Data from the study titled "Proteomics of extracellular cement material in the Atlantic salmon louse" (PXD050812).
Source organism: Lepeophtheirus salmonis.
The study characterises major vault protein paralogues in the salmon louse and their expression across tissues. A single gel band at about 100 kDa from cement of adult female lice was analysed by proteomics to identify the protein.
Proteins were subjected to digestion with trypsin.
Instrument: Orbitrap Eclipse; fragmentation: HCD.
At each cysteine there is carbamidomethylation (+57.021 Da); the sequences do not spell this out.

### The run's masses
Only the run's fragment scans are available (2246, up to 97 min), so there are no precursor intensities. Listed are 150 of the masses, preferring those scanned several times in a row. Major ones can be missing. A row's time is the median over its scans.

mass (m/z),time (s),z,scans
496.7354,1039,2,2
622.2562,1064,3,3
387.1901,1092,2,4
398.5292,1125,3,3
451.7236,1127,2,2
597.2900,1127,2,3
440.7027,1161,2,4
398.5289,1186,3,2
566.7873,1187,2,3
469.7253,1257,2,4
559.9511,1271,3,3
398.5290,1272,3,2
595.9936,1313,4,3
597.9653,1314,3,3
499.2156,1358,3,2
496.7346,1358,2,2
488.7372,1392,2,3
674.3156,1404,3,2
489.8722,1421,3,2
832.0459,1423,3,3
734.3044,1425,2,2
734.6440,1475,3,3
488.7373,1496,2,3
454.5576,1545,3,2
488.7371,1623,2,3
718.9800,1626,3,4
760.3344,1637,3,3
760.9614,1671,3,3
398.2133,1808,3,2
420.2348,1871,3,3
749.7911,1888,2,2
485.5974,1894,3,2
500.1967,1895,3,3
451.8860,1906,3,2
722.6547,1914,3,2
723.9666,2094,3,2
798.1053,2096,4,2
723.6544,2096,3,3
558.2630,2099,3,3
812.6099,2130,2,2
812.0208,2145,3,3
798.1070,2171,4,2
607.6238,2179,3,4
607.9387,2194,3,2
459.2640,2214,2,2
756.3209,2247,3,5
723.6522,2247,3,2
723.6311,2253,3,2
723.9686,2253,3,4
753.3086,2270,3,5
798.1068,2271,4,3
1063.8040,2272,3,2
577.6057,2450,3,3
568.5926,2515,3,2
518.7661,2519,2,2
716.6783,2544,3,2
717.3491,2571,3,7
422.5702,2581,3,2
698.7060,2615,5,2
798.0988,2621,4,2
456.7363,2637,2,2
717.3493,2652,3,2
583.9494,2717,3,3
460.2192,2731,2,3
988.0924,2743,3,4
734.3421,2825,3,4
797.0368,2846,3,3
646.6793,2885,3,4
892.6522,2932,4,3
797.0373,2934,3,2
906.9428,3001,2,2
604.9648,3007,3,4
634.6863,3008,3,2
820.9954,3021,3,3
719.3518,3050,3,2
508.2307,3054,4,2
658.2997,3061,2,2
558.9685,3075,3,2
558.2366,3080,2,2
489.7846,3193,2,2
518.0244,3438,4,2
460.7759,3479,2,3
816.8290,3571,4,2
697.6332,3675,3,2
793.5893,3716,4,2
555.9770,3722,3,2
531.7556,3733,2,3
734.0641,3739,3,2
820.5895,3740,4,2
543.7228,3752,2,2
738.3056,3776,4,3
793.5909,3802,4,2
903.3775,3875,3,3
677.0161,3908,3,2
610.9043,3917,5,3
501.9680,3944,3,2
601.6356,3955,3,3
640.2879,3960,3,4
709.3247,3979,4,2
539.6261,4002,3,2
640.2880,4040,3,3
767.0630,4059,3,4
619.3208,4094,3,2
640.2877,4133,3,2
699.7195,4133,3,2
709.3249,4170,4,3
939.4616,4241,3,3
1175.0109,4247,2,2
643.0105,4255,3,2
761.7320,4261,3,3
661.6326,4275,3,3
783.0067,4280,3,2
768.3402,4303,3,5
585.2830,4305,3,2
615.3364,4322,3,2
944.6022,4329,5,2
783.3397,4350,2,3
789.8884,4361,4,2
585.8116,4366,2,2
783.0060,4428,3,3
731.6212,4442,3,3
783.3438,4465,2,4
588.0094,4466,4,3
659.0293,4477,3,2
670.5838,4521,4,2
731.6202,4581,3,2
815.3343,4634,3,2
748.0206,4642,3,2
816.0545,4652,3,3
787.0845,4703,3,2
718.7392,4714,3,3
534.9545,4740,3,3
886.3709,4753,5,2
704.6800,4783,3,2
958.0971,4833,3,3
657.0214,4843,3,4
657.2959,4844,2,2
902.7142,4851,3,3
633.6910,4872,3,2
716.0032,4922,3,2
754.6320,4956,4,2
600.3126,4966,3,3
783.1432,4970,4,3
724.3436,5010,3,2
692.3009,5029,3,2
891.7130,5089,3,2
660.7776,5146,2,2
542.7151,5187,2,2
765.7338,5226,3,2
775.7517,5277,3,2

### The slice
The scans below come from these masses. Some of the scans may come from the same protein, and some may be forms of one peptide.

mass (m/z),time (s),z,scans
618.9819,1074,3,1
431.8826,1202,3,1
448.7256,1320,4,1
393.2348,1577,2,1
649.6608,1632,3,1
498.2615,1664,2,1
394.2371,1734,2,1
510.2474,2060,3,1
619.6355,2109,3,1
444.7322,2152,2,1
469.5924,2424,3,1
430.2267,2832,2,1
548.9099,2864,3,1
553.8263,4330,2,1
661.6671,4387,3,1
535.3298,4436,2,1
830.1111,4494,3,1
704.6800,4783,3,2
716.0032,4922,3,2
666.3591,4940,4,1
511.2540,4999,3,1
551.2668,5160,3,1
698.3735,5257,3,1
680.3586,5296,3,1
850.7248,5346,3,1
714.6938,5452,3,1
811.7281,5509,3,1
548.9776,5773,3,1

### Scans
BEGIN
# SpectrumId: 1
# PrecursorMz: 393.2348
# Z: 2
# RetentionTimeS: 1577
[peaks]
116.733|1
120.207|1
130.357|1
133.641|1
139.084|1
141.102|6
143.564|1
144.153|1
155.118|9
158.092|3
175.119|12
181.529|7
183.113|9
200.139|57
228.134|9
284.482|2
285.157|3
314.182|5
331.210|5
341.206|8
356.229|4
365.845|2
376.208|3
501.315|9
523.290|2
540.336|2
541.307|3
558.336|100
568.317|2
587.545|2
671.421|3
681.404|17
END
Interpretation: NIGGIGVR, 99%
Source protein: Serine proteinase stubblelike [Bombus impatiens] (A0A0K2TM53)
Annotation: 558.336 = y(6) | 200.139 = a(2) | 175.119 = y(1) | 501.315 = y(5) | 228.134 = b(2) | 331.210 = y(3) | 314.182 = y(3)-NH3 | 158.092 = y(1)-NH3 | 285.157 = b(3) | 541.307 = y(6)-NH3 | 671.421 = y(7)

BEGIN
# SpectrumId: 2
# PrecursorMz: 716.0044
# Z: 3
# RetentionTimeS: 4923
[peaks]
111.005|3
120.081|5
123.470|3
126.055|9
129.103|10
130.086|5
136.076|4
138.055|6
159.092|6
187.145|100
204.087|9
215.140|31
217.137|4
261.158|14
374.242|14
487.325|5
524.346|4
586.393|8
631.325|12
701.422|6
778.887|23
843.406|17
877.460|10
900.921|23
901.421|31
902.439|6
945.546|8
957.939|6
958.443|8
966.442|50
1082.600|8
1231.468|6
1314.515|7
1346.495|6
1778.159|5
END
Interpretation: TLMDEGECQHMIDVLLNK, 99%
Source protein: Kinectin (A0A0K2U941)
Annotation: 187.145 = a(2) | 966.442 = y(16)^2 | 215.140 = b(2) | 901.421 = y(15)^2 isotope | 900.921 = y(15)^2 | 778.887 = y(13)^2 | 843.406 = y(14)^2 | 261.158 = y(2) | 374.242 = y(3) | 129.103 = y(1)-H2O | 958.443 = y(16)-NH3^2 isotope | 1082.600 = y(9) | 586.393 = y(5) | 945.546 = y(8) | 957.939 = y(16)-NH3^2 | 701.422 = y(6) | 130.086 = y(1)-NH3 | 487.325 = y(4)

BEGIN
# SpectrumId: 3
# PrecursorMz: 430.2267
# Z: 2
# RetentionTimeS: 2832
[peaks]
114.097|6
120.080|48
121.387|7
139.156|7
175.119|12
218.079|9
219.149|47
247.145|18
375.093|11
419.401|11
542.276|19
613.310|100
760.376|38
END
Interpretation: VFAFGYR, 99%
Source protein: 40S ribosomal protein S24 (RS24, C1BU31)
Annotation: 613.310 = y(5) | 120.080 = F immonium | 219.149 = a(2) | 760.376 = y(6) | 542.276 = y(4) | 247.145 = b(2) | 175.119 = y(1)

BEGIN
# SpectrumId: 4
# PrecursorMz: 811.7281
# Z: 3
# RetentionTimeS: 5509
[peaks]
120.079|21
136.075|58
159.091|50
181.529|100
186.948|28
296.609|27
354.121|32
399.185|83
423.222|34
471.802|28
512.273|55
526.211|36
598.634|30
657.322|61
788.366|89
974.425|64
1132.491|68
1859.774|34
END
Interpretation: LLPTAEIPTSDYGTWMSFFEK, 90%
Source protein: Kinectin (A0A0K2U941)
Annotation: 788.366 = y(6) | 399.185 = internal-PTAE | 1132.491 = y(9) | 974.425 = y(7) | 657.322 = y(5) | 136.075 = Y immonium | 159.091 = W immonium | 423.222 = y(3) | 120.079 = F immonium

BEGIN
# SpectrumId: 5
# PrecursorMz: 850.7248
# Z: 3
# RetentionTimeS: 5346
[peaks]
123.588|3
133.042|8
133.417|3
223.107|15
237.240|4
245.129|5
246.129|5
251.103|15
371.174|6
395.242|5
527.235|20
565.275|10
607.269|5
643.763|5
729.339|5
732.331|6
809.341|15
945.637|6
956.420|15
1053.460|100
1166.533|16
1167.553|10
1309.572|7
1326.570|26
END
Interpretation: SYIENGFVNSICLPFEDNFER, 90%
Source protein: hypothetical protein (LSAA_1253, A0A0K2U417)
Annotation: 1053.460 = y(8) | 1326.570 = y(10) | 527.235 = y(8)^2 | 1166.533 = y(9) | 223.107 = a(2) | 251.103 = b(2) | 956.420 = y(7) | 809.341 = y(6) | 565.275 = y(4) | 133.042 = C(cam) immonium | 1309.572 = y(10)-NH3 | 371.174 = internal-CLP | 607.269 = b(5) | 245.129 = internal-PF

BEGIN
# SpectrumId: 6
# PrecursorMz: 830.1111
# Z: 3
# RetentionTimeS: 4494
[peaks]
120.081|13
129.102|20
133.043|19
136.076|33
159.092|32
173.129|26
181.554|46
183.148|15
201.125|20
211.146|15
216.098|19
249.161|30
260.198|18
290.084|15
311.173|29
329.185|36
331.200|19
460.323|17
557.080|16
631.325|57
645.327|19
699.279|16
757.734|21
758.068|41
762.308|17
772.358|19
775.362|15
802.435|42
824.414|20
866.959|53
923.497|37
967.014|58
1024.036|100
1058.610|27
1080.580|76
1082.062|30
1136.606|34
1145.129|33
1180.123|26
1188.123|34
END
Interpretation: ISQLNSLESENSKLNEELSILK, 90%
Source protein: Kinectin (A0A0K2U941)
Annotation: 1024.036 = y(18)^2 | 1080.580 = y(19)^2 | 967.014 = y(17)^2 | 866.959 = y(15)^2 | 802.435 = y(14)^2 | 923.497 = y(16)^2 | 329.185 = b(3) | 1188.123 = y(21)^2 | 311.173 = b(3)-H2O | 1058.610 = y(9) | 173.129 = a(2) | 129.102 = y(1)-H2O | 201.125 = b(2) | 216.098 = internal-SQ | 260.198 = y(2)

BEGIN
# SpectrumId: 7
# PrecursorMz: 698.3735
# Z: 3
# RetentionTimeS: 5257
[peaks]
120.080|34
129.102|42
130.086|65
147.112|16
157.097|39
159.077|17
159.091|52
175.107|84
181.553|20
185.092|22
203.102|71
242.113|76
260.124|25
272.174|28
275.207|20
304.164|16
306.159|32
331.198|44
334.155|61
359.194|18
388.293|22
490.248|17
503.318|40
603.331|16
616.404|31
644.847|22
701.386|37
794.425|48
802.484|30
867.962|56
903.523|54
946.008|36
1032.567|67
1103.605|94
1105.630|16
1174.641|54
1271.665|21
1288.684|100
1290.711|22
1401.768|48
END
Interpretation: TTGVFWLNAAETWIDIKK, 99%
Source protein: GANAB (LSAA_11616, A0A7R8HA48)
Annotation: 1288.684 = y(11) | 1103.605 = y(9) | 175.107 = a(2) | 242.113 = b(3)-H2O | 203.102 = b(2) | 1032.567 = y(8) | 130.086 = y(1)-NH3 | 334.155 = internal-FW | 867.962 = y(14)^2 | 1174.641 = y(10) | 903.523 = y(7) | 159.091 = W immonium | 1401.768 = y(12) | 794.425 = y(13)^2 | 331.198 = a(4) | 129.102 = y(1)-H2O | 503.318 = y(4) | 157.097 = internal-GV | 701.386 = y(12)^2 | 946.008 = y(16)^2 | 120.080 = F immonium | 306.159 = internal-FW-CO | 616.404 = y(5) | 802.484 = y(6) | 260.124 = b(3) | 185.092 = b(2)-H2O | 644.847 = y(11)^2 | 388.293 = y(3) | 1271.665 = y(11)-NH3 | 275.207 = y(2) | 359.194 = b(4) | 159.077 = internal-TG | 304.164 = internal-GVF | 147.112 = y(1)

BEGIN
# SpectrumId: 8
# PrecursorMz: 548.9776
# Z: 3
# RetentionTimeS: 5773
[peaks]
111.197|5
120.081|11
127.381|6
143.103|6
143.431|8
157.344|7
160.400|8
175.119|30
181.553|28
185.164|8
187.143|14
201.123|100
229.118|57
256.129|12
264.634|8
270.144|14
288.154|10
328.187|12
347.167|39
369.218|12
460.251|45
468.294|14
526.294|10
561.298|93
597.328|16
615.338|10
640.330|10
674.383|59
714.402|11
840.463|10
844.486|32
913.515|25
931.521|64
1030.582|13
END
Interpretation: DLVSSLVSGLLTIGDR, 99%
Source protein: ATP citrate synthase (Atpcl, A0A0K2TEG0)
Annotation: 201.123 = a(2) | 561.298 = y(5) | 931.521 = y(9) | 674.383 = y(6) | 229.118 = b(2) | 460.251 = y(4) | 347.167 = y(3) | 844.486 = y(8) | 175.119 = y(1) | 913.515 = y(9)-H2O | 597.328 = b(6)-H2O | 270.144 = internal-SSL-H2O | 1030.582 = y(10) | 328.187 = b(3) | 714.402 = b(7) | 288.154 = internal-SSL | 615.338 = b(6)

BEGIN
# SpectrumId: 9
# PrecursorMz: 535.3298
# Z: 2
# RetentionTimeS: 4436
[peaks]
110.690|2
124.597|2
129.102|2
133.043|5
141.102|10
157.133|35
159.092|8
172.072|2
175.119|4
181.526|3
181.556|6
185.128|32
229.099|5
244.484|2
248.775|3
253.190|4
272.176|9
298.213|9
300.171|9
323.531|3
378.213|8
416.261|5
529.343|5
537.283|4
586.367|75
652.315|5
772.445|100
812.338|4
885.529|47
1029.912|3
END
Interpretation: AIIWGLQIR, 99%
Source protein: ATP citrate synthase (Atpcl, A0A0K2TEG0)
Annotation: 772.445 = y(6) | 586.367 = y(5) | 885.529 = y(7) | 157.133 = a(2) | 185.128 = b(2) | 300.171 = internal-IW | 272.176 = internal-IW-CO | 298.213 = b(3) | 159.092 = W immonium | 378.213 = y(6)-NH3^2 | 529.343 = y(4) | 416.261 = y(3) | 175.119 = y(1)

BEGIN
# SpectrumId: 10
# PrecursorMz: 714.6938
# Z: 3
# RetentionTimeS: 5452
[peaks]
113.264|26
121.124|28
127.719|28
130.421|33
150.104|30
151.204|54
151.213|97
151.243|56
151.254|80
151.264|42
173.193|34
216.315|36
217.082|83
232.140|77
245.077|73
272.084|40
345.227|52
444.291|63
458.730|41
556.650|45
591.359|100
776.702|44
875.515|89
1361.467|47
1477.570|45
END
Interpretation: DEADTYLSTGTLNGLFVLGR, 90%
Source protein: ATP citrate synthase (Atpcl, A0A0K2TEG0)
Annotation: 591.359 = y(5) | 875.515 = y(8) | 217.082 = a(2) | 232.140 = y(2) | 245.077 = b(2) | 444.291 = y(4) | 345.227 = y(3)

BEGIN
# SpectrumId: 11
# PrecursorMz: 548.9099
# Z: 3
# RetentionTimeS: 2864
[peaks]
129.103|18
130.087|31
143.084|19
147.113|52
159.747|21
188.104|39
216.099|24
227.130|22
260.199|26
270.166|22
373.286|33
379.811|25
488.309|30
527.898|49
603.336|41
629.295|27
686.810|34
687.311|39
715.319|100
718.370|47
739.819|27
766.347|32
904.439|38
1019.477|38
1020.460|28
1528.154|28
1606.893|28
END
Interpretation: NTGDTHDWDDDLLK, 99%
Source protein: Female cement gland peroxidase 1 (A0A649ZUB3)
Annotation: 715.319 = y(12)^2 | 147.113 = y(1) | 718.370 = y(6) | 603.336 = y(5) | 188.104 = a(2) | 687.311 = y(11)^2 isotope | 1019.477 = y(8) | 904.439 = y(7) | 686.810 = y(11)^2 | 373.286 = y(3) | 130.087 = y(1)-NH3 | 488.309 = y(4) | 629.295 = y(10)^2 | 260.199 = y(2) | 216.099 = b(2) | 129.103 = y(1)-H2O

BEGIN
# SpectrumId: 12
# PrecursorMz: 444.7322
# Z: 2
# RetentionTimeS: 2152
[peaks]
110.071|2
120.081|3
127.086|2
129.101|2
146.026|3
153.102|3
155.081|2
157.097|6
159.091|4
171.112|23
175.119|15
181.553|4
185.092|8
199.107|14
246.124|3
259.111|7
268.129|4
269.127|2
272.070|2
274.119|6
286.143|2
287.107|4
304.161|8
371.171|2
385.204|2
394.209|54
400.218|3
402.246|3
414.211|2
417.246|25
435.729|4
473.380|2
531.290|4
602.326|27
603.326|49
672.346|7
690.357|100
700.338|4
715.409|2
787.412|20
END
Interpretation: TPSWLER, 99%
Source protein: GANAB (LSAA_11616, A0A7R8HA48)
Annotation: 690.357 = y(5) | 394.209 = y(6)^2 | 603.326 = y(4) | 417.246 = y(3) | 171.112 = a(2) | 787.412 = y(6) | 175.119 = y(1) | 199.107 = b(2) | 185.092 = internal-PS | 304.161 = y(2) | 672.346 = y(5)-H2O | 274.119 = internal-SW | 157.097 = internal-PS-CO | 435.729 = prec-H2O^2 | 159.091 = W immonium | 268.129 = b(3)-H2O | 246.124 = internal-SW-CO | 400.218 = y(3)-NH3 | 286.143 = b(3) | 371.171 = internal-PSW | 385.204 = y(6)-H2O^2

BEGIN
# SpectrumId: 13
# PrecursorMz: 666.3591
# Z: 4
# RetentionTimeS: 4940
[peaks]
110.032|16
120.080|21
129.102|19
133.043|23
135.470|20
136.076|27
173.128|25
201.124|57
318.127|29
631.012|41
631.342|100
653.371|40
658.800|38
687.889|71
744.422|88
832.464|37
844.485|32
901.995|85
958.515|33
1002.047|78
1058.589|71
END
Interpretation: TSETQLSLDSLIISIKDKESEVAR, 90%
Source protein: Kinectin (A0A0K2U941)
Annotation: 631.342 = y(11)^2 | 744.422 = y(13)^2 | 901.995 = y(16)^2 | 1002.047 = y(18)^2 | 687.889 = y(12)^2 | 1058.589 = y(19)^2 | 201.124 = internal-LS | 844.485 = y(15)^2 | 318.127 = b(3) | 173.128 = internal-LS-CO

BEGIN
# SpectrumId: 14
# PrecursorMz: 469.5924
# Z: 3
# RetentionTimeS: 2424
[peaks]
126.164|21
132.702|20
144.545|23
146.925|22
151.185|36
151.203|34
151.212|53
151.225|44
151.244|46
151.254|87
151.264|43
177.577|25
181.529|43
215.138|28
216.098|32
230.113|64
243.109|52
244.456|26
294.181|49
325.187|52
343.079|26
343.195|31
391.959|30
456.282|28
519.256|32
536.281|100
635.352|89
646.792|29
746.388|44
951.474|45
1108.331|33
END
Interpretation: ITQLTSQVNQFK, 99%
Source protein: Kinectin (A0A0K2U941)
Annotation: 536.281 = y(4) | 635.352 = y(5) | 325.187 = b(3)-H2O | 294.181 = y(2) | 951.474 = y(8) | 746.388 = y(6)-NH3 | 519.256 = y(4)-NH3 | 343.195 = b(3) | 456.282 = b(4) | 215.138 = b(2)

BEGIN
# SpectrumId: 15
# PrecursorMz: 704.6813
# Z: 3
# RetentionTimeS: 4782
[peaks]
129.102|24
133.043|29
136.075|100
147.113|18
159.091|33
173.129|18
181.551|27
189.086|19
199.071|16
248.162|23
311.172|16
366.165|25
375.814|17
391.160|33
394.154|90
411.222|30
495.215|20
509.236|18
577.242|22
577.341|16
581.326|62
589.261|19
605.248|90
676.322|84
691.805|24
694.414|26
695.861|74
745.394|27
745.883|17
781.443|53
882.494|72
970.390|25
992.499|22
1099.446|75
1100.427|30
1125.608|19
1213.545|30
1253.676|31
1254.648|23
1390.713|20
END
Interpretation: ESGYWVHEELTSLGLYTK, 99%
Source protein: GANAB (LSAA_11616, A0A7R8HA48)
Annotation: 136.075 = Y immonium | 1099.446 = b(9)-H2O | 695.861 = y(12)^2 | 882.494 = y(8) | 581.326 = y(5) | 781.443 = y(7) | 159.091 = W immonium | 1253.676 = y(11) | 411.222 = y(3) | 745.394 = y(13)^2 | 694.414 = y(6) | 970.390 = b(8)-H2O | 129.102 = y(1)-H2O | 248.162 = y(2) | 1390.713 = y(12) | 495.215 = internal-VHEE | 189.086 = a(2) | 509.236 = internal-HEEL | 147.113 = y(1) | 199.071 = b(2)-H2O

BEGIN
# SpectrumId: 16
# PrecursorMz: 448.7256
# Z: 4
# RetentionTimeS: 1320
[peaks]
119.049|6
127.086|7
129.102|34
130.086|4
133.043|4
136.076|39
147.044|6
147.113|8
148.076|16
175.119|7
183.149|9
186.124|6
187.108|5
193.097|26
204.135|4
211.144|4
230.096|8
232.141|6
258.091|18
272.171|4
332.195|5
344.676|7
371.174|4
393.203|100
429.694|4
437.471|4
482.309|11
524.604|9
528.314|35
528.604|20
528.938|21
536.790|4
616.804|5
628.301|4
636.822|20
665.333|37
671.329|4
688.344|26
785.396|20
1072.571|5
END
Interpretation: unassigned

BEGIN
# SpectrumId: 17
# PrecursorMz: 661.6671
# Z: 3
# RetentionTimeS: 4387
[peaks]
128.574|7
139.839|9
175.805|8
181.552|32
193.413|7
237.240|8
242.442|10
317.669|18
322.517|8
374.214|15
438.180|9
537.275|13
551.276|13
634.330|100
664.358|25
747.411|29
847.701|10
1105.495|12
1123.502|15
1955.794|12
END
Interpretation: WNHIIPCDSILPFNTR, 90%
Source protein: Female cement gland peroxidase 1 (A0A649ZUB3)
Annotation: 634.330 = y(5) | 747.411 = y(6) | 664.358 = b(5) | 317.669 = y(5)^2 | 374.214 = y(6)^2 | 1123.502 = b(9) | 551.276 = b(4) | 537.275 = y(4) | 1105.495 = b(9)-H2O | 438.180 = b(3)

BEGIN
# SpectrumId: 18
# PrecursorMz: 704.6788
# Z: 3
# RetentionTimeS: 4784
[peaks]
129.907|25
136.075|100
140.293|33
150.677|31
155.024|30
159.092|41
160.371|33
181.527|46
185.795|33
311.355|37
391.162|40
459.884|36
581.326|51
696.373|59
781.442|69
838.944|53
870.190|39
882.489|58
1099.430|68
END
Same precursor as scan 15 and at about the same time. Recurring here: that scan's y(5), y(7) and y(8).
Interpretation: ESGYWVHEELTSLGLYTK, 60%
Source protein: GANAB (LSAA_11616, A0A7R8HA48), if the peptide is right
Annotation: 136.075 = Y immonium | 781.442 = y(7) | 1099.430 = b(9)-H2O | 882.489 = y(8) | 581.326 = y(5) | 159.092 = W immonium

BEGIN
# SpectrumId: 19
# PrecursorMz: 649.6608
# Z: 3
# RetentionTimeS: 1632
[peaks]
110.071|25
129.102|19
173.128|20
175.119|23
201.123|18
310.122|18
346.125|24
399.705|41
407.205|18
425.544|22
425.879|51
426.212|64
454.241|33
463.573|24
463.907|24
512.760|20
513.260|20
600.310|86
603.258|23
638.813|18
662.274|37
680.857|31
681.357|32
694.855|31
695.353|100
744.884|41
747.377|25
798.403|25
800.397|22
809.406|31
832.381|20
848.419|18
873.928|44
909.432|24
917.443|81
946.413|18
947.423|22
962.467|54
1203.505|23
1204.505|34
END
Interpretation: ISEEVSNSQNDKINELK, 90%
Source protein: Kinectin (A0A0K2U941)
Annotation: 695.353 = y(12)^2 | 917.443 = y(16)^2 | 873.928 = y(15)^2 | 744.884 = y(13)^2 | 1204.505 = b(11) isotope | 809.406 = y(14)^2 | 346.125 = internal-SEE | 1203.505 = b(11) | 800.397 = y(14)-H2O^2 | 173.128 = a(2) | 129.102 = y(1)-H2O | 201.123 = b(2)

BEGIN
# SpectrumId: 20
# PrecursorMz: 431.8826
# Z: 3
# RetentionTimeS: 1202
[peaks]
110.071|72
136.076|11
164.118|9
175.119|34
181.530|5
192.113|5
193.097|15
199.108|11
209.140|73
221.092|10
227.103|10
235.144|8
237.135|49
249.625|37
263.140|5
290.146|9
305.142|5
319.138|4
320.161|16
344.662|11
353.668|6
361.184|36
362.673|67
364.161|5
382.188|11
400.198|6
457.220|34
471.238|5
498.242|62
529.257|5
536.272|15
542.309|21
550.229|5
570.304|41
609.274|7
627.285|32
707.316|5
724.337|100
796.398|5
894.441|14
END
Interpretation: HVYGIPEHADR, 99%
Source protein: GANAB (LSAA_11616, A0A7R8HA48)
Annotation: 724.337 = y(6) | 209.140 = a(2) | 110.071 = H immonium | 362.673 = y(6)^2 | 498.242 = y(4) | 237.135 = b(2) | 570.304 = b(5) | 249.625 = y(4)^2 | 361.184 = y(3) | 457.220 = b(4) | 175.119 = y(1) | 627.285 = y(5) | 542.309 = a(5) | 320.161 = internal-VYG | 193.097 = internal-YG-CO | 894.441 = y(8) | 382.188 = b(3)-H2O | 199.108 = internal-PE-CO | 136.076 = Y immonium | 221.092 = internal-YG | 227.103 = internal-PE | 290.146 = y(2) | 235.144 = internal-VY-CO | 609.274 = y(5)-H2O | 400.198 = b(3) | 353.668 = y(6)-H2O^2 | 796.398 = b(7) | 263.140 = internal-VY | 364.161 = internal-PEH | 550.229 = internal-PEHAD | 707.316 = y(6)-NH3 | 529.257 = y(9)^2 | 305.142 = y(5)-H2O^2

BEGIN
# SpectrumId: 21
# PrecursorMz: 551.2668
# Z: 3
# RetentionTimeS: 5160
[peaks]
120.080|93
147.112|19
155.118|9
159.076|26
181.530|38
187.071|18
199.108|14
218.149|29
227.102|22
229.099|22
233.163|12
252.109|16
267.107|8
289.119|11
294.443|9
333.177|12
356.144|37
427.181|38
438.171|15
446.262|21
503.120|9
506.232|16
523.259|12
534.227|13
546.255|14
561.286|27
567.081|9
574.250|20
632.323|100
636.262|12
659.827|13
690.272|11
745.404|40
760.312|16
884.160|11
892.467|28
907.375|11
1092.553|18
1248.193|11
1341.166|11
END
Interpretation: DAFPEEAFIADIDAK, 99%
Source protein: ATP citrate synthase (Atpcl, A0A0K2TEG0)
Annotation: 632.323 = y(6) | 120.080 = F immonium | 745.404 = y(7) | 427.181 = internal-PEEA | 356.144 = internal-PEE | 218.149 = y(2) | 892.467 = y(8) | 561.286 = y(5) | 159.076 = a(2) | 227.102 = internal-PE | 446.262 = y(4) | 574.250 = internal-PEEAF | 147.112 = y(1) | 1092.553 = y(10) | 187.071 = b(2) | 760.312 = b(7) | 199.108 = internal-PE-CO | 659.827 = y(12)^2 | 333.177 = y(3) | 907.375 = b(8)

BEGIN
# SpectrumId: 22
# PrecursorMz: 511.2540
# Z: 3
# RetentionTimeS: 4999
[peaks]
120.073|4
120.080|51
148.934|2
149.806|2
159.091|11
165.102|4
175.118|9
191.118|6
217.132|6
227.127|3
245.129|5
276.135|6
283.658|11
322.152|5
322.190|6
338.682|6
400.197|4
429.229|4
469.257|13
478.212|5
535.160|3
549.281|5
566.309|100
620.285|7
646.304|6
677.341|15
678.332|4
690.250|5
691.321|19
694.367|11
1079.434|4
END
Interpretation: WYQAAAFQPFFR, 99%
Source protein: GANAB (LSAA_11616, A0A7R8HA48)
Annotation: 566.309 = y(4) | 120.080 = F immonium | 691.321 = b(6) | 677.341 = y(5)-NH3 | 469.257 = y(3) | 694.367 = y(5) | 159.091 = W immonium | 283.658 = y(4)^2 | 175.118 = y(1) | 620.285 = b(5) | 322.190 = y(2) | 276.135 = internal-FQ | 217.132 = internal-PF-CO | 478.212 = b(3) | 549.281 = y(4)-NH3 | 245.129 = internal-PF | 322.152 = a(2)

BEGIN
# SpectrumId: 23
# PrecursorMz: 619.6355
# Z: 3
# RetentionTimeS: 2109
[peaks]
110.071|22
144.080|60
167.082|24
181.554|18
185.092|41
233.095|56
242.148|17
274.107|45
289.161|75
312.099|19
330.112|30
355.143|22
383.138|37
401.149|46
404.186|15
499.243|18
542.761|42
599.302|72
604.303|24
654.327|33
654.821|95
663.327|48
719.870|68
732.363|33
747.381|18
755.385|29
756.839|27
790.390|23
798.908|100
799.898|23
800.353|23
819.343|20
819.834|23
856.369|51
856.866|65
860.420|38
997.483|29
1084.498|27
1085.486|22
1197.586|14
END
Interpretation: EMSALQLSHQQSLDNR, 99%
Source protein: Kinectin (A0A0K2U941)
Annotation: 798.908 = y(14)^2 | 654.821 = y(11)-NH3^2 | 289.161 = y(2) | 599.302 = y(10)^2 | 719.870 = y(12)^2 | 233.095 = a(2) | 663.327 = y(11)^2 | 401.149 = b(4)-H2O | 542.761 = y(9)^2 | 860.420 = b(8) | 654.327 = y(11)-H2O^2 | 732.363 = y(6) | 330.112 = b(3)-H2O | 755.385 = y(13)^2 | 997.483 = b(9) | 1084.498 = y(9) | 604.303 = y(5) | 790.390 = y(14)-NH3^2 | 110.071 = H immonium | 499.243 = b(9)^2 | 242.148 = internal-LQ | 404.186 = y(3) | 1197.586 = y(10)

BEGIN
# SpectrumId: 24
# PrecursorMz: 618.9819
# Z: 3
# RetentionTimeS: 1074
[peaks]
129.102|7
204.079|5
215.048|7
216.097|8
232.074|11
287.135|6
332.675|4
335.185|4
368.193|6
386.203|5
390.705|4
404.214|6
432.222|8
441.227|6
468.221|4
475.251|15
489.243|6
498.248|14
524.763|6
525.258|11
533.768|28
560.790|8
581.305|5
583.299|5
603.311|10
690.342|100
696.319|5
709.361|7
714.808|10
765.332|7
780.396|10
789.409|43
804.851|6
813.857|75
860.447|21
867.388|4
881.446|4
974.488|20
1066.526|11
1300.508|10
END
Interpretation: SKHDIQATNAVSQAQEK, 99%
Source protein: Kinectin (A0A0K2U941)
Annotation: 690.342 = y(6) | 789.409 = y(7) | 533.768 = b(10)^2 | 860.447 = y(8) | 974.488 = y(9) | 475.251 = y(4) | 498.248 = b(9)^2 | 525.258 = b(10)-NH3^2 | 1066.526 = b(10) | 603.311 = y(5) | 780.396 = b(7) | 432.222 = b(8)-H2O^2 | 216.097 = internal-TN | 129.102 = y(1)-H2O | 709.361 = b(6) | 524.763 = b(10)-H2O^2 | 489.243 = b(9)-H2O^2 | 404.214 = y(3) | 441.227 = b(8)^2 | 287.135 = internal-ATN | 583.299 = b(11)^2 | 386.203 = y(3)-H2O | 581.305 = b(5) | 881.446 = b(8) | 335.185 = b(3)-H2O | 468.221 = b(4) | 390.705 = b(7)^2

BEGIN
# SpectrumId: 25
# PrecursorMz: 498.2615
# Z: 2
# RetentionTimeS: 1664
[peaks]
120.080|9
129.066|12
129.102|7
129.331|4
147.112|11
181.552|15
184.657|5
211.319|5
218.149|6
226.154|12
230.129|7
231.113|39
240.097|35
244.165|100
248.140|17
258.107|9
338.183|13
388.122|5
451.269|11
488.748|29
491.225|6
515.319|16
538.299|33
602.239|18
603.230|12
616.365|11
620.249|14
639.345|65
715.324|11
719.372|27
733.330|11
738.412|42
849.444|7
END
Interpretation: EQVTSLYR, 99%
Source protein: 60S ribosomal protein L18a (A0A0K2SZD1)
Annotation: 639.345 = y(5) | 738.412 = y(6) | 240.097 = b(2)-H2O | 538.299 = y(4) | 338.183 = y(2) | 451.269 = y(3) | 258.107 = b(2) | 849.444 = y(7)-NH3

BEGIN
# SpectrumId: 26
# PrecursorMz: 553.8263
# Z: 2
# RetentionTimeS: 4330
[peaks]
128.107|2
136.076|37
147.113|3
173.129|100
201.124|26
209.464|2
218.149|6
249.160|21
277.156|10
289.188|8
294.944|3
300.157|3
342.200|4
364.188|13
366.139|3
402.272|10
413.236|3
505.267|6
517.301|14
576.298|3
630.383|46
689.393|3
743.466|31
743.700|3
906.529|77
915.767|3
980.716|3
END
Interpretation: SIYILDLAAK, 99%
Source protein: ATP citrate synthase (Atpcl, A0A0K2TEG0)
Annotation: 173.129 = a(2) | 906.529 = y(8) | 630.383 = y(6) | 136.076 = Y immonium | 743.466 = y(7) | 201.124 = b(2) | 249.160 = internal-IY-CO | 517.301 = y(5) | 364.188 = b(3) | 402.272 = y(4) | 277.156 = internal-IY | 289.188 = y(3) | 505.267 = internal-YILD | 218.149 = y(2) | 342.200 = internal-ILD | 147.113 = y(1) | 300.157 = internal-DLA

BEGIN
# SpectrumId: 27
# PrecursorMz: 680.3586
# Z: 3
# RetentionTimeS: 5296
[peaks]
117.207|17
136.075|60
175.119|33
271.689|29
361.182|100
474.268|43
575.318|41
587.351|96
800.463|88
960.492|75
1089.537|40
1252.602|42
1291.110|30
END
Interpretation: YGALLGIVYECGGVLIGER, 99%
Source protein: hypothetical protein (LSAA_1253, A0A0K2U417)
Annotation: 361.182 = y(3) | 587.351 = y(5) | 800.463 = y(8) | 960.492 = y(9) | 136.075 = Y immonium | 474.268 = y(4) | 1252.602 = y(11) | 575.318 = b(6) | 1089.537 = y(10) | 175.119 = y(1)

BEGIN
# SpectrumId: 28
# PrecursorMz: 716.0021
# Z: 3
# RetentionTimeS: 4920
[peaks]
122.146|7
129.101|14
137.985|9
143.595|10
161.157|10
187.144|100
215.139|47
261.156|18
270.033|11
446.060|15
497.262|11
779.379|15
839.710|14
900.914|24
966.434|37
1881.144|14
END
The same precursor as scan 2 and at about the same time. Shared peaks include that scan's b(2), y(2), y(15)^2 and y(16)^2.
Interpretation: TLMDEGECQHMIDVLLNK, 60%
Source protein: Kinectin (A0A0K2U941), if the peptide is right
Annotation: 187.144 = a(2) | 215.139 = b(2) | 966.434 = y(16)^2 | 900.914 = y(15)^2 | 261.156 = y(2) | 129.101 = y(1)-H2O

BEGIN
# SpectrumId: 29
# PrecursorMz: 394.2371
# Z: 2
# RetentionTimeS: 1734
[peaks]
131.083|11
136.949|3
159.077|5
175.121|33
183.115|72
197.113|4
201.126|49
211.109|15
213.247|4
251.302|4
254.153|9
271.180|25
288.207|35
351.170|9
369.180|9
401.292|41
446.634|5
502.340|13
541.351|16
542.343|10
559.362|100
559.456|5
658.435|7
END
Interpretation: EVGTLLR, 99%
Source protein: VLDLR (LSAA_14184, A0A7R8D422)
Annotation: 559.362 = y(5) | 201.126 = a(2) | 401.292 = y(3) | 288.207 = y(2) | 175.121 = y(1) | 271.180 = y(2)-NH3 | 541.351 = y(5)-H2O | 211.109 = b(2)-H2O | 502.340 = y(4) | 131.083 = internal-GT-CO | 369.180 = b(4)-H2O | 658.435 = y(6) | 159.077 = internal-GT

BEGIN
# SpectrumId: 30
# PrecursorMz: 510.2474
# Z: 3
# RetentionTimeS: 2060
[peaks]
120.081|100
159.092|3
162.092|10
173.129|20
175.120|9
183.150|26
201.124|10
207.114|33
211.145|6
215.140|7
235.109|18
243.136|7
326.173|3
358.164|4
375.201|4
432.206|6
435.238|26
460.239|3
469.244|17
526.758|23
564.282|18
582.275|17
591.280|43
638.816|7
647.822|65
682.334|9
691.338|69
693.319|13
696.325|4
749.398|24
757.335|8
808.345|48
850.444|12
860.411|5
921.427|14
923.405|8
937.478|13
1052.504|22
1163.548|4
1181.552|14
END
Interpretation: FSLEDSTGKEPYR, 99%
Source protein: GANAB (LSAA_11616, A0A7R8HA48)
Annotation: 120.081 = F immonium | 691.338 = y(12)^2 | 647.822 = y(11)^2 | 591.280 = y(10)^2 | 207.114 = a(2) | 435.238 = y(3) | 749.398 = y(6) | 526.758 = y(9)^2 | 1052.504 = y(9) | 173.129 = internal-SL-CO | 564.282 = y(4) | 235.109 = b(2) | 469.244 = y(8)^2 | 582.275 = y(10)-H2O^2 | 1181.552 = y(10) | 937.478 = y(8) | 850.444 = y(7) | 201.124 = internal-SL | 175.120 = y(1) | 682.334 = y(12)-H2O^2 | 243.136 = internal-LE | 215.140 = internal-LE-CO | 638.816 = y(11)-H2O^2 | 1163.548 = y(10)-H2O | 375.201 = y(6)^2 | 358.164 = internal-LED | 460.239 = y(8)-H2O^2

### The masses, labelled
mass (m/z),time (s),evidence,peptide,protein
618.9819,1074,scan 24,SKHDIQATNAVSQAQEK,Kinectin (A0A0K2U941)
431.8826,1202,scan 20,HVYGIPEHADR,GANAB (A0A7R8HA48)
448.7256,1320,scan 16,unlabelled,-
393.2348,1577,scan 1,NIGGIGVR,Serine proteinase stubblelike [Bombus impatiens] (A0A0K2TM53)
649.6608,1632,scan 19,ISEEVSNSQNDKINELK,Kinectin (A0A0K2U941)
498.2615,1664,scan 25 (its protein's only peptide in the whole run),EQVTSLYR,60S ribosomal protein L18a (A0A0K2SZD1) (rests on one peptide)
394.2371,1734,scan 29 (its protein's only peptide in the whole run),EVGTLLR,VLDLR (A0A7R8D422) (rests on one peptide)
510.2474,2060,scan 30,FSLEDSTGKEPYR,GANAB (A0A7R8HA48)
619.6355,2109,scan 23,EMSALQLSHQQSLDNR,Kinectin (A0A0K2U941)
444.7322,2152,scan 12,TPSWLER,GANAB (A0A7R8HA48)
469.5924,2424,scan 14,ITQLTSQVNQFK,Kinectin (A0A0K2U941)
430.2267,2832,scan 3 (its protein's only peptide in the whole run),VFAFGYR,RS24 (rests on one peptide)
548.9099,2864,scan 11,NTGDTHDWDDDLLK,Female cement gland peroxidase 1 (A0A649ZUB3)
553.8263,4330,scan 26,SIYILDLAAK,Atpcl
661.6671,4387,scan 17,WNHIIPCDSILPFNTR,Female cement gland peroxidase 1 (A0A649ZUB3)
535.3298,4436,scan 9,AIIWGLQIR,Atpcl
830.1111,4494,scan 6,ISQLNSLESENSKLNEELSILK,Kinectin (A0A0K2U941)
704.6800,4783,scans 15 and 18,ESGYWVHEELTSLGLYTK,GANAB (A0A7R8HA48)
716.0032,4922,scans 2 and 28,TLMDEGECQHMIDVLLNK,Kinectin (A0A0K2U941)
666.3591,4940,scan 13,TSETQLSLDSLIISIKDKESEVAR,Kinectin (A0A0K2U941)
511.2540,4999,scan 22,WYQAAAFQPFFR,GANAB (A0A7R8HA48)
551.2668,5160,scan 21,DAFPEEAFIADIDAK,Atpcl
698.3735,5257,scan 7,TTGVFWLNAAETWIDIKK,GANAB (A0A7R8HA48)
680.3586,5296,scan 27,YGALLGIVYECGGVLIGER,hypothetical protein (A0A0K2U417)
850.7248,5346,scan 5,SYIENGFVNSICLPFEDNFER,hypothetical protein (A0A0K2U417)
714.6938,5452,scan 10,DEADTYLSTGTLNGLFVLGR,Atpcl
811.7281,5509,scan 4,LLPTAEIPTSDYGTWMSFFEK,Kinectin (A0A0K2U941)
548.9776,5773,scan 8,DLVSSLVSGLLTIGDR,Atpcl

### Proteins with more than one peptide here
- Scans 2, 4, 6, 13, 14, 19, 23 and 24: 8 peptides of Kinectin (A0A0K2U941). These scans cover residues 156-173, 266-281, 340-351, 367-383, 424-447, 565-581, 593-613 and 734-755 of its 862 residues. Scan 28 may belong here too.
- Scans 5 and 27: 2 peptides of hypothetical protein (LSAA_1253, A0A0K2U417). These scans cover residues 234-252 and 328-348 of its 476 residues.
- Scans 7, 12, 15, 20, 22 and 30: 6 peptides of GANAB (LSAA_11616, A0A7R8HA48). These scans cover residues 23-46, 58-75, 185-202, 355-366 and 529-535 of its 587 residues. Scan 18 may belong here too.
- Scans 8, 9, 10, 21 and 26: 5 peptides of ATP citrate synthase (Atpcl, A0A0K2TEG0). These scans cover residues 26-35, 60-74, 293-301, 714-729 and 841-860 of its 894 residues.
- Scans 11 and 17: 2 peptides of Female cement gland peroxidase 1 (A0A649ZUB3). These scans cover residues 97-110 and 492-507 of its 521 residues.